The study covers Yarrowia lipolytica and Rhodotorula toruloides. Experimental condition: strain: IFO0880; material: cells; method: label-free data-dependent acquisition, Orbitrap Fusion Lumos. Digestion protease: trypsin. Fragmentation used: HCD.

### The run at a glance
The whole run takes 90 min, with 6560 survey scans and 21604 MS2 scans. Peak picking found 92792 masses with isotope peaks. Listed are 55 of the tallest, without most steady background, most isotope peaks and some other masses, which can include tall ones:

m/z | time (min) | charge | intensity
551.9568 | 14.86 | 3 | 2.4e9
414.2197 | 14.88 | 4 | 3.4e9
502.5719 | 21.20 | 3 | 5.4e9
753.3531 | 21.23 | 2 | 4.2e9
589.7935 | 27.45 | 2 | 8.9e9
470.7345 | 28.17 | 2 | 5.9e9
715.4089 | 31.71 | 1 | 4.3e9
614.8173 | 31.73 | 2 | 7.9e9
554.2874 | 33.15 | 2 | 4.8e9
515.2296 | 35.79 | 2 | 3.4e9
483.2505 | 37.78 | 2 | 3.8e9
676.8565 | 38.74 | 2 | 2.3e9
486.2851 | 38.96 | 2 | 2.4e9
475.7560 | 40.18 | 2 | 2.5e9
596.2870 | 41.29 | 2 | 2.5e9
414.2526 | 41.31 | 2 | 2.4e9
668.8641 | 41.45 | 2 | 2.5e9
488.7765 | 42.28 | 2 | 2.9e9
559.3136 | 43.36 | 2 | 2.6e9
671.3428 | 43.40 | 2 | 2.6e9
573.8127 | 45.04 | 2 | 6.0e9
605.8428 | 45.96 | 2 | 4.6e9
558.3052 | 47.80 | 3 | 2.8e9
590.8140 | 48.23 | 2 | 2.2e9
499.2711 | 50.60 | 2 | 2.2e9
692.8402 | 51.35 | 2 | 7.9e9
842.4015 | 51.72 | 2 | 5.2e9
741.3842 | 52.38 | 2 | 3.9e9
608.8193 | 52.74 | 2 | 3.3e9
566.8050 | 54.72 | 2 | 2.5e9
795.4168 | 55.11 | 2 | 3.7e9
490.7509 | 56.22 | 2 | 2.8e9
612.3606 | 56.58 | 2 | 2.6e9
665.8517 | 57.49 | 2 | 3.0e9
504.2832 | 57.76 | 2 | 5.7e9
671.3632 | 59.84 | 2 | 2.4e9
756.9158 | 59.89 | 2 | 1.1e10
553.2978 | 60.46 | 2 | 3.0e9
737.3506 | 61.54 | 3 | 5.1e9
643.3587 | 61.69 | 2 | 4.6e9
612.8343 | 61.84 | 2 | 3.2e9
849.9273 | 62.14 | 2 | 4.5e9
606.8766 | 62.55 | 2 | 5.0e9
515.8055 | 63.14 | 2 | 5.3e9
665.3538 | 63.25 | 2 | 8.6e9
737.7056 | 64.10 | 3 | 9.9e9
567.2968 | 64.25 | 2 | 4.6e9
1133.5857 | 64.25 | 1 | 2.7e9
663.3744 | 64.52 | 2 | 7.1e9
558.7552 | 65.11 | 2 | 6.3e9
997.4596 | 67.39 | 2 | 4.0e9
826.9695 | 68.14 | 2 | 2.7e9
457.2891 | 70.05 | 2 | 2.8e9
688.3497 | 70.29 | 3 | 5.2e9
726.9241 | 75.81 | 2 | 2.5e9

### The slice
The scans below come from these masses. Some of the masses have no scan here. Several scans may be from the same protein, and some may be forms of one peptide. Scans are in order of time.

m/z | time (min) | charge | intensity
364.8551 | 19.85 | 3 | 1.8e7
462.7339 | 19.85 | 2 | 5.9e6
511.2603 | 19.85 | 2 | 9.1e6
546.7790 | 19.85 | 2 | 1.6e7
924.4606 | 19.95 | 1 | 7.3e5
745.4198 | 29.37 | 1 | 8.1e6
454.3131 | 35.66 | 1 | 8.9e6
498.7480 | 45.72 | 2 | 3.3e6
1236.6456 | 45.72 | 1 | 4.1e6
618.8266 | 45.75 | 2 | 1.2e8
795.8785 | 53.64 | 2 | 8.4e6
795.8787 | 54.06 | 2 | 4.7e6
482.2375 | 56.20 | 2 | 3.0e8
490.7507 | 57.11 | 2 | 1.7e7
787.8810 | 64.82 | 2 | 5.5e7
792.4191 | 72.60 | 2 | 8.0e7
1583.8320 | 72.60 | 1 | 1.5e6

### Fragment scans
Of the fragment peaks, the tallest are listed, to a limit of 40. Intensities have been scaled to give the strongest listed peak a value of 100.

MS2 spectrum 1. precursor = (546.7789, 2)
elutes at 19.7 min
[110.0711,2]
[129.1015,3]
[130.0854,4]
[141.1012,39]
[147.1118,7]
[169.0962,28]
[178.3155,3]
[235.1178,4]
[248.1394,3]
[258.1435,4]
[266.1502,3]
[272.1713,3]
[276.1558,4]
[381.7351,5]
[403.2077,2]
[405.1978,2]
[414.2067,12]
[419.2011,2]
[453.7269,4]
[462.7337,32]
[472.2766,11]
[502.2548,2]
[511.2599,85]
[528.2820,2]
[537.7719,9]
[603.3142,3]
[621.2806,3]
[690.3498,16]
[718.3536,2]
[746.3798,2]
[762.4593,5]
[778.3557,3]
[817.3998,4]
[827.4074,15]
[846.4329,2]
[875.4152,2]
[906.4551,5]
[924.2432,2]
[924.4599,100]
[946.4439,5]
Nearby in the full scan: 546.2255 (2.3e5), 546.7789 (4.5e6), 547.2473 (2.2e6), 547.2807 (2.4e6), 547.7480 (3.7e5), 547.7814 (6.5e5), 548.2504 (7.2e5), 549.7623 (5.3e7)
Ranked matches:
1) APPHSMPVEK [confident]
Peak labels:
m/z 110.07: imm H
m/z 129.10: y1-H2O
m/z 130.09: y1-NH3
m/z 141.10: a2
m/z 147.11: y1
m/z 169.10: b2
m/z 235.12: internal-PH
m/z 248.14: b3-H2O
m/z 258.14: y2-H2O
m/z 266.15: b3
m/z 276.16: y2
m/z 403.21: b4
m/z 405.20: y7-H2O^2+
m/z 414.21: y7^2+
m/z 419.20: internal-PPHS
m/z 453.73: y8-H2O^2+
m/z 462.73: y8^2+
m/z 472.28: y4
m/z 502.25: y9-H2O^2+
m/z 511.26: y9^2+
m/z 537.77: p-H2O^2+
m/z 603.31: y5
m/z 621.28: b6
m/z 690.35: y6
m/z 817.40: b8
m/z 827.41: y7
m/z 906.46: y8-H2O
m/z 924.46: y8
m/z 946.44: b9

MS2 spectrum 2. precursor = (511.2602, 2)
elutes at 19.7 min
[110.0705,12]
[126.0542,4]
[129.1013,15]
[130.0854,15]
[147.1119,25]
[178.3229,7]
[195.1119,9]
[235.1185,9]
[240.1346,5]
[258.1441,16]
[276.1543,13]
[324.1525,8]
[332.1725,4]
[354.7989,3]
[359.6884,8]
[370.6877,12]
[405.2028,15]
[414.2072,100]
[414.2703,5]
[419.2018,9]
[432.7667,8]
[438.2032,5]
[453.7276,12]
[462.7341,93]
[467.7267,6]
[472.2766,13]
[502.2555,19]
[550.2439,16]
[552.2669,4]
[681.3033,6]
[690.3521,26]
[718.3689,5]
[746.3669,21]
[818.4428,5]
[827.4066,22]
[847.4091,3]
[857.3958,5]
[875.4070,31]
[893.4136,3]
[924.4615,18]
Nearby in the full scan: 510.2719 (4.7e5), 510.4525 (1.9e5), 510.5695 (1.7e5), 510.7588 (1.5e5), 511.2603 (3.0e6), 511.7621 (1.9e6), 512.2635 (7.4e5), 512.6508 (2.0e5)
Compared with scan 1, the neutral mass is about 71.04 Da lighter. The two peak together, so the shorter may have broken off the longer in the ion source. The peaks in common include that scan's y1, y2, y4, y6, y7, y7^2+, y8 and y8^2+. Moved by the same mass: scan 1's b3 to 195.11 (b2 here), b4 to 332.17 (b3 here), b6 to 550.24 (b5 here), b8 to 746.37 (b7 here), b9 to 875.41 (b8 here).
Ranked matches:
1) PPHSMPVEK [confident]
Peak labels:
m/z 110.07: imm H
m/z 129.10: y1-H2O
m/z 130.09: y1-NH3
m/z 147.11: y1
m/z 195.11: b2
m/z 235.12: internal-PH
m/z 258.14: y2-H2O
m/z 276.15: y2
m/z 324.15: b6^2+
m/z 332.17: b3
m/z 405.20: y7-H2O^2+
m/z 414.21: y7^2+
m/z 419.20: b4
m/z 438.20: b8^2+
m/z 453.73: y8-H2O^2+
m/z 462.73: y8^2+
m/z 472.28: y4
m/z 502.26: p-H2O^2+
m/z 550.24: b5
m/z 690.35: y6
m/z 718.37: a7
m/z 746.37: b7
m/z 827.41: y7
m/z 847.41: a8
m/z 857.40: b8-H2O
m/z 875.41: b8
m/z 924.46: y8

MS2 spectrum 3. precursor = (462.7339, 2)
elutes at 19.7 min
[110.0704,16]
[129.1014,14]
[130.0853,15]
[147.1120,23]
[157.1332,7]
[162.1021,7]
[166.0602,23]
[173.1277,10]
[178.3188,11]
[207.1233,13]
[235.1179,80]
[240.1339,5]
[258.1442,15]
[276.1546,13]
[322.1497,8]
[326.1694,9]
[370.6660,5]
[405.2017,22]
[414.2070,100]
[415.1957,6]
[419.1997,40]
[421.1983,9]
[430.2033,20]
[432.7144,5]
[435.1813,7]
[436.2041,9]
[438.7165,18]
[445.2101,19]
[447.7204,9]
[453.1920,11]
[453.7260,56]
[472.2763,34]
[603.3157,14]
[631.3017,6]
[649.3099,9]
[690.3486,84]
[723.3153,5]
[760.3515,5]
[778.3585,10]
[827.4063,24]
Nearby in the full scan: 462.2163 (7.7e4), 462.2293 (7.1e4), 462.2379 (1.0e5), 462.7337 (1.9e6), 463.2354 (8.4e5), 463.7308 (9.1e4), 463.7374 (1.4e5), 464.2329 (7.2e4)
Relative to scan 2, the neutral mass is about 97.05 Da lighter. The two peak together, so the shorter may have broken off the longer in the ion source. Shared peaks include scan 2's y1, y2, y4, y6, y7 and y7^2+. Moved by the same mass: scan 2's b3 to 235.12 (b2 here), b4 to 322.15 (b3 here), b5 to 453.19 (b4 here), b7 to 649.31 (b6 here), b8 to 778.36 (b7 here).
Ranked matches:
1) PHSMPVEK [confident]
Peak labels:
m/z 110.07: imm H
m/z 129.10: y1-H2O
m/z 130.09: y1-NH3
m/z 147.11: y1
m/z 207.12: a2
m/z 235.12: b2
m/z 258.14: y2-H2O
m/z 276.15: y2
m/z 322.15: b3
m/z 326.17: internal-PVE
m/z 405.20: y7-H2O^2+
m/z 414.21: y7^2+
m/z 435.18: b4-H2O
m/z 453.19: b4
m/z 453.73: p-H2O^2+
m/z 472.28: y4
m/z 603.32: y5
m/z 631.30: b6-H2O
m/z 649.31: b6
m/z 690.35: y6
m/z 760.35: b7-H2O
m/z 778.36: b7
m/z 827.41: y7

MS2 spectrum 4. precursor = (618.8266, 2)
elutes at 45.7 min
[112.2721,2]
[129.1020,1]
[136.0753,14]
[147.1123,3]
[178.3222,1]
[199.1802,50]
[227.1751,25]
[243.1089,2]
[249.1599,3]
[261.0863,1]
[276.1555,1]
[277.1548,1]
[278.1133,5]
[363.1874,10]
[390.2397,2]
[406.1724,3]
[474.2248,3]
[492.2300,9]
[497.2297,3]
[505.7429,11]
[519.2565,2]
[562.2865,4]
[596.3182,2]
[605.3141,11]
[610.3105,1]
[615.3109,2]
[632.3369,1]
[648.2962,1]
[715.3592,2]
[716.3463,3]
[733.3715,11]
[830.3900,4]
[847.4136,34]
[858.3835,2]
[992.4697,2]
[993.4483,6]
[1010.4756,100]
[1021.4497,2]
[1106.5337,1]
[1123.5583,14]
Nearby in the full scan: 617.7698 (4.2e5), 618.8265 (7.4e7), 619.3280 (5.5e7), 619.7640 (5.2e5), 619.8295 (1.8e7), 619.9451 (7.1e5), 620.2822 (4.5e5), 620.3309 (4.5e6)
Ranked matches:
1) LLYNQLESEK [confident]
Peak labels:
m/z 129.10: y1-H2O
m/z 136.08: imm Y
m/z 147.11: y1
m/z 199.18: a2
m/z 227.18: b2
m/z 243.11: internal-NQ
m/z 249.16: internal-LY-CO
m/z 276.16: y2
m/z 277.15: internal-LY
m/z 278.11: internal-YN
m/z 363.19: y3
m/z 390.24: b3
m/z 406.17: internal-YNQ
m/z 492.23: y4
m/z 497.23: y8-NH3^2+
m/z 505.74: y8^2+
m/z 519.26: internal-LYNQ
m/z 562.29: y9^2+
m/z 605.31: y5
m/z 610.31: p-NH3^2+
m/z 615.31: b5-NH3
m/z 632.34: b5
m/z 715.36: y6-H2O
m/z 716.35: y6-NH3
m/z 733.37: y6
m/z 830.39: y7-NH3
m/z 847.41: y7
m/z 992.47: y8-H2O
m/z 993.45: y8-NH3
m/z 1010.48: y8
m/z 1106.53: y9-NH3
m/z 1123.56: y9

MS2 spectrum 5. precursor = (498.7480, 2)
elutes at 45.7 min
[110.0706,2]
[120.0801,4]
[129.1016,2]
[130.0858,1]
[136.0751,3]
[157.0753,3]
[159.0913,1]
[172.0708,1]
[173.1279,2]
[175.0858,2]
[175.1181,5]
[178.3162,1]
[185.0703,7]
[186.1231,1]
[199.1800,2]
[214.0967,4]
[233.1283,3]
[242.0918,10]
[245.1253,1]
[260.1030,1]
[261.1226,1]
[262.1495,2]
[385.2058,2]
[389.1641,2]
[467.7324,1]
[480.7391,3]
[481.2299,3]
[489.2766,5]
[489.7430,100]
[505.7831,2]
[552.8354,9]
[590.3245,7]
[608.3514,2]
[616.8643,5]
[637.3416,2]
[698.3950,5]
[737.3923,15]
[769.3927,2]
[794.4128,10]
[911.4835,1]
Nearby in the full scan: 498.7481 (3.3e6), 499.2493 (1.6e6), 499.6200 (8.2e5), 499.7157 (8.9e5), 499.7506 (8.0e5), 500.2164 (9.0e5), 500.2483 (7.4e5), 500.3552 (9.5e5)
Ranked matches:
1) W(+15.99)GFTNLSR [fairly confident]
Peak labels:
m/z 120.08: imm F
m/z 159.09: imm W
m/z 175.09: a1
m/z 175.12: y1
m/z 242.09: b2-H2O
m/z 245.13: y2-NH3
m/z 260.10: b2
m/z 262.15: y2
m/z 389.16: b3-H2O
m/z 489.28: y4
m/z 489.74: p-H2O^2+
m/z 590.32: y5
m/z 737.39: y6
m/z 794.41: y7

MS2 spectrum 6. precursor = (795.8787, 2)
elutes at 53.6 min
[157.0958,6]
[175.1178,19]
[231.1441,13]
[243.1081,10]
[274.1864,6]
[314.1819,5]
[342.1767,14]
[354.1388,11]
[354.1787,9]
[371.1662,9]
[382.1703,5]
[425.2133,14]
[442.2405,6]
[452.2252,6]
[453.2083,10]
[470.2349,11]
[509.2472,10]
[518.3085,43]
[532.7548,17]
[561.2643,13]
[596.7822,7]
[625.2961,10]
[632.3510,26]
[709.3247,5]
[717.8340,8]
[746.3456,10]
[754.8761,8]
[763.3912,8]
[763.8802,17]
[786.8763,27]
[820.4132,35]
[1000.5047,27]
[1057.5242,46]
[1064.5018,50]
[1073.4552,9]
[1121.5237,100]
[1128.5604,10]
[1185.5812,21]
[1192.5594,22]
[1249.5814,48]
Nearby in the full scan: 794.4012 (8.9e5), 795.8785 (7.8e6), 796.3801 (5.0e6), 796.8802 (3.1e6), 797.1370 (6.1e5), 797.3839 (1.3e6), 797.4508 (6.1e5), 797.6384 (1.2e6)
Ranked matches:
1) VGGQGAGPM(+15.99)GMNPFVR [confident]
Peak labels:
m/z 157.10: b2
m/z 175.12: y1
m/z 243.11: internal-GGQ
m/z 274.19: y2
m/z 314.18: a4
m/z 342.18: b4
m/z 382.17: b5-NH3
m/z 442.24: a6
m/z 452.23: b6-H2O
m/z 453.21: b6-NH3
m/z 470.23: b6
m/z 509.25: b7-H2O
m/z 518.31: y4
m/z 532.75: y9^2+
m/z 561.26: y10^2+
m/z 596.78: y11^2+
m/z 625.30: y12^2+
m/z 632.35: y5
m/z 709.32: y14-NH3^2+
m/z 717.83: y14^2+
m/z 746.35: y15^2+
m/z 763.39: y6
m/z 763.88: p-CH4SO^2+
m/z 786.88: p-H2O^2+
m/z 820.41: y7
m/z 1000.50: y9-CH4SO
m/z 1057.52: y10-CH4SO
m/z 1064.50: y9
m/z 1073.46: b12
m/z 1121.52: y10
m/z 1128.56: y11-CH4SO
m/z 1185.58: y12-CH4SO
m/z 1192.56: y11
m/z 1249.58: y12

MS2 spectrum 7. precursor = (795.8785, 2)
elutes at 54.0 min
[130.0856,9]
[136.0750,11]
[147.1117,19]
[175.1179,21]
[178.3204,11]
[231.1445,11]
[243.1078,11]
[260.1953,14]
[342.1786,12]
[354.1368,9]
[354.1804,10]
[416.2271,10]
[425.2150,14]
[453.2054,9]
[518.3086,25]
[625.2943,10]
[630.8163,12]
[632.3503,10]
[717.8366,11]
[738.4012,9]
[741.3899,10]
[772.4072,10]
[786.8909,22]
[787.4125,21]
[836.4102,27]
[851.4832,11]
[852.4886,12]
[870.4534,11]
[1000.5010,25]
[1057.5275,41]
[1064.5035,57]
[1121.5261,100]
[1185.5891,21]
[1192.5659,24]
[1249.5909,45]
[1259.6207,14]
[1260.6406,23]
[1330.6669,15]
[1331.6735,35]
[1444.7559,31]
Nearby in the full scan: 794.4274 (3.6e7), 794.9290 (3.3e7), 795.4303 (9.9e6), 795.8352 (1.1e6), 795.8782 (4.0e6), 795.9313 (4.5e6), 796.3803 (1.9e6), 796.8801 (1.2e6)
The same precursor as scan 6 and at about the same time. A modification may sit on another residue here, which would move the fragments between the two sites. Recurring here: scan 6's y4, y5, y9, y10, y11, y12, y12^2+ and y14^2+.
Ranked matches:
1) VGGQGAGPMGM(+15.99)NPFVR [confident]
Peak labels:
m/z 175.12: y1
m/z 243.11: internal-GGQ
m/z 342.18: b4
m/z 453.21: b6-NH3
m/z 518.31: y4
m/z 625.29: y12^2+
m/z 632.35: y5
m/z 717.84: y14^2+
m/z 772.41: y7-CH4SO
m/z 836.41: y7
m/z 1000.50: y9-CH4SO
m/z 1057.53: y10-CH4SO
m/z 1064.50: y9
m/z 1121.53: y10
m/z 1185.59: y12-CH4SO
m/z 1192.57: y11
m/z 1249.59: y12

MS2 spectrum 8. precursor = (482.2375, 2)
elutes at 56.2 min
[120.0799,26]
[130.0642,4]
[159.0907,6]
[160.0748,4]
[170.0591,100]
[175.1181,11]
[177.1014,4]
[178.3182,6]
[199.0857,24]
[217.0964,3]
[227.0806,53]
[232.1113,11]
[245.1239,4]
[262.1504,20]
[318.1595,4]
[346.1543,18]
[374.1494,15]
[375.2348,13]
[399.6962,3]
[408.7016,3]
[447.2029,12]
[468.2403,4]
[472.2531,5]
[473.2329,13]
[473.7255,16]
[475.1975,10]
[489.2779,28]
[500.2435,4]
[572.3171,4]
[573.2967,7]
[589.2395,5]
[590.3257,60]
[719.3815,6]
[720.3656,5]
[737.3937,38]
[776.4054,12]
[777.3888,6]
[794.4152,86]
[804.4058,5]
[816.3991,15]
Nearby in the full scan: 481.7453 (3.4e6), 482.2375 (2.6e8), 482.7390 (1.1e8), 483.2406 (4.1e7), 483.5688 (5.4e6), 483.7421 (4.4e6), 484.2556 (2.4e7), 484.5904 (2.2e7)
Ranked matches: no reliable match

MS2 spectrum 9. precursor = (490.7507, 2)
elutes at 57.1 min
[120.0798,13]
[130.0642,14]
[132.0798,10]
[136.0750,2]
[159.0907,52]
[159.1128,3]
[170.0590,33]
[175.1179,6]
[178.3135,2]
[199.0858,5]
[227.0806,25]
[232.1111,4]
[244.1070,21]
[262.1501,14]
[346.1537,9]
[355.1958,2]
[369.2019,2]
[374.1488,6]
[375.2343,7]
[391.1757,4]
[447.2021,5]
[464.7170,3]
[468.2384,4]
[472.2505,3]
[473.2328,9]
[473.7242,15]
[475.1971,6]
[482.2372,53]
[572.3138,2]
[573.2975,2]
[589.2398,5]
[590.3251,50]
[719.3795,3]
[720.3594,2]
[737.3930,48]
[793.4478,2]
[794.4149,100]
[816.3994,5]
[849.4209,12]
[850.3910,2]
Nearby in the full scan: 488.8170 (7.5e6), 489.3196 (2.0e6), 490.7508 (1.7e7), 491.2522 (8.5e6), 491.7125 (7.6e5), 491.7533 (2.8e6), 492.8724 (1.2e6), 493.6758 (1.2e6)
Compared with scan 5, this peptide measures about 15.99 Da lighter. The peaks in common include that scan's y1, y2, y5, y6 and y7. Shifted by that mass: that scan's b2 to 244.11.
Ranked matches:
1) WGFTNLSR [confident]
Peak labels:
m/z 120.08: imm F
m/z 159.09: imm W
m/z 175.12: y1
m/z 244.11: b2
m/z 262.15: y2
m/z 369.20: y6^2+
m/z 375.23: y3
m/z 391.18: b3
m/z 472.25: y4-NH3
m/z 482.24: p-NH3^2+
m/z 572.31: y5-H2O
m/z 573.30: y5-NH3
m/z 589.24: b5-NH3
m/z 590.33: y5
m/z 719.38: y6-H2O
m/z 720.36: y6-NH3
m/z 737.39: y6
m/z 794.41: y7

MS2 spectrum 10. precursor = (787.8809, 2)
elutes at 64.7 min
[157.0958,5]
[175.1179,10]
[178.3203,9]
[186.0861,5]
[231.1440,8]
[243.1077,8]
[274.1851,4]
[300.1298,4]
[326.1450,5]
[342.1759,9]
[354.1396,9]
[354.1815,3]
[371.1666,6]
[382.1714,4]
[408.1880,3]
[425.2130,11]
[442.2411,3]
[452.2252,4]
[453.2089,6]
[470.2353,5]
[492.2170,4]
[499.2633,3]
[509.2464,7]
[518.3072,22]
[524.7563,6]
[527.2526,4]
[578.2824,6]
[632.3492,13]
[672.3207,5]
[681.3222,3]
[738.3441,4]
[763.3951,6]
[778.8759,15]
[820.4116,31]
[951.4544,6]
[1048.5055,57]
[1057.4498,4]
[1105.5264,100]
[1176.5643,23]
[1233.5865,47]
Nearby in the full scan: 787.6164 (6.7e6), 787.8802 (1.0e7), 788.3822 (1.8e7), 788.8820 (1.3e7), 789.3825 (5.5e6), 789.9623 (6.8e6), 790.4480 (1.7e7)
Against scan 7, this peptide measures about 16.00 Da lighter. Shared peaks include scan 7's b4, y1, y4 and y5. Shifted by that mass: scan 7's y7 to 820.41, y9 to 1048.51, y10 to 1105.53, y11 to 1176.56, y12 to 1233.59.
Ranked matches:
1) VGGQGAGPMGMNPFVR [confident]
Peak labels:
m/z 157.10: b2
m/z 175.12: y1
m/z 186.09: internal-GQ
m/z 243.11: internal-GGQ
m/z 274.19: y2
m/z 300.13: internal-GGQG
m/z 342.18: b4
m/z 382.17: b5-NH3
m/z 442.24: a6
m/z 452.23: b6-H2O
m/z 453.21: b6-NH3
m/z 470.24: b6
m/z 499.26: a7
m/z 509.25: b7-H2O
m/z 518.31: y4
m/z 524.76: y9^2+
m/z 527.25: b7
m/z 632.35: y5
m/z 681.32: y13^2+
m/z 738.34: y15^2+
m/z 763.40: y6
m/z 778.88: p-H2O^2+
m/z 820.41: y7
m/z 951.45: y8
m/z 1048.51: y9
m/z 1057.45: b12
m/z 1105.53: y10
m/z 1176.56: y11
m/z 1233.59: y12

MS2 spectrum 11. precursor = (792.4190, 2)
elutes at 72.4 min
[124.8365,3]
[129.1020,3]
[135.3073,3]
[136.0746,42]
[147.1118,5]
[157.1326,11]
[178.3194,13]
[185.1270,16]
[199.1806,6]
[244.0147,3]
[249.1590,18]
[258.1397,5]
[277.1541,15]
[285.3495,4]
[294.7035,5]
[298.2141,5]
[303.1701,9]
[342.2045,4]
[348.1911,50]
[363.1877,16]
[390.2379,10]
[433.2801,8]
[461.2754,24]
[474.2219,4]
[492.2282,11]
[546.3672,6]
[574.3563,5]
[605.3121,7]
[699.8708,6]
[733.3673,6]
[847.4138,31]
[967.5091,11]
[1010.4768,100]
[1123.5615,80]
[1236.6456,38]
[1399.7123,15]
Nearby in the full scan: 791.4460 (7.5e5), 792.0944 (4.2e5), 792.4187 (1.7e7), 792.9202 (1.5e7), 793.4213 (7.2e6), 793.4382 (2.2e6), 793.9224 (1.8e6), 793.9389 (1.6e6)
Compared with scan 4, this peptide measures about 347.18 Da heavier. The peaks in common include scan 4's y1, y3, y4, y5, y6, y7, y8 and y9. Moved by the same mass: scan 4's b2 to 574.36 (b5 here).
Ranked matches:
1) ALYLLYNQLESEK [confident]
Peak labels:
m/z 129.10: y1-H2O
m/z 136.07: imm Y
m/z 147.11: y1
m/z 157.13: a2
m/z 185.13: b2
m/z 249.16: internal-LY-CO
m/z 277.15: internal-LY
m/z 348.19: b3
m/z 363.19: y3
m/z 390.24: internal-LYL
m/z 433.28: a4
m/z 461.28: b4
m/z 474.22: y4-H2O
m/z 492.23: y4
m/z 546.37: a5
m/z 574.36: b5
m/z 605.31: y5
m/z 733.37: y6
m/z 847.41: y7
m/z 1010.48: y8
m/z 1123.56: y9
m/z 1236.65: y10
m/z 1399.71: y11

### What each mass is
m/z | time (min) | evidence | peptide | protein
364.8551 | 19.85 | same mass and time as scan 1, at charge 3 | APPHSMPVEK | 4Fe-4S ferredoxin-type domain-containing protein (A0A2T0A5H5)
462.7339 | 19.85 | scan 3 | PHSMPVEK | 4Fe-4S ferredoxin-type domain-containing protein (A0A2T0A5H5)
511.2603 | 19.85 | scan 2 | PPHSMPVEK | 4Fe-4S ferredoxin-type domain-containing protein (A0A2T0A5H5)
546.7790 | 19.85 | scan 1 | APPHSMPVEK | 4Fe-4S ferredoxin-type domain-containing protein (A0A2T0A5H5)
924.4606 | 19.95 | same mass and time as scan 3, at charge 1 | PHSMPVEK | 4Fe-4S ferredoxin-type domain-containing protein (A0A2T0A5H5)
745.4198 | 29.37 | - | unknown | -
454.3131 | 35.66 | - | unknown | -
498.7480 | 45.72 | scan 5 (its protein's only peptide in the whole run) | W(+15.99)GFTNLSR | Uncharacterized protein (A0A0K3C9G5) (rests on one peptide)
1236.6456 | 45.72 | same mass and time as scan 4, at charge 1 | LLYNQLESEK | BY PROTMAP: gi|647401354|emb|CDR47528.1| RHTO0S14e04896g1_1 [Rhodosporidium toruloides] (A0A0K3C7H8)
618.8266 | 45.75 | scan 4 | LLYNQLESEK | BY PROTMAP: gi|647401354|emb|CDR47528.1| RHTO0S14e04896g1_1 [Rhodosporidium toruloides] (A0A0K3C7H8)
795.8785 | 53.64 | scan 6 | VGGQGAGPM(+15.99)GMNPFVR | BY PROTMAP: gi|647401354|emb|CDR47528.1| RHTO0S14e04896g1_1 [Rhodosporidium toruloides] (A0A0K3C7H8)
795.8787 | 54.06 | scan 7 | VGGQGAGPMGM(+15.99)NPFVR | BY PROTMAP: gi|647401354|emb|CDR47528.1| RHTO0S14e04896g1_1 [Rhodosporidium toruloides] (A0A0K3C7H8)
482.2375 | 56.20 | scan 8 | unknown | -
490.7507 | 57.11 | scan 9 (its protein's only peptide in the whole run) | WGFTNLSR | Uncharacterized protein (A0A0K3C9G5) (rests on one peptide)
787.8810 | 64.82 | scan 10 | VGGQGAGPMGMNPFVR | BY PROTMAP: gi|647401354|emb|CDR47528.1| RHTO0S14e04896g1_1 [Rhodosporidium toruloides] (A0A0K3C7H8)
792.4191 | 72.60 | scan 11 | ALYLLYNQLESEK | BY PROTMAP: gi|647401354|emb|CDR47528.1| RHTO0S14e04896g1_1 [Rhodosporidium toruloides] (A0A0K3C7H8)
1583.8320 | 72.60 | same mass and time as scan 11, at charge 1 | ALYLLYNQLESEK | BY PROTMAP: gi|647401354|emb|CDR47528.1| RHTO0S14e04896g1_1 [Rhodosporidium toruloides] (A0A0K3C7H8)

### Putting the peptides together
- Scans 1, 2 and 3: 3 peptides of 4Fe-4S ferredoxin-type domain-containing protein (AAT19DRAFT_15973, A0A2T0A5H5). These scans cover residues 47-56 of its 233 residues.
- Scans 4, 6, 7, 10 and 11: 3 peptides of BY PROTMAP: gi|647401354|emb|CDR47528.1| RHTO0S14e04896g1_1 [Rhodosporidium toruloides] (FGENESH: predicted gene_2.699, A0A0K3C7H8). These scans cover residues 276-291 and 396-408 of its 435 residues.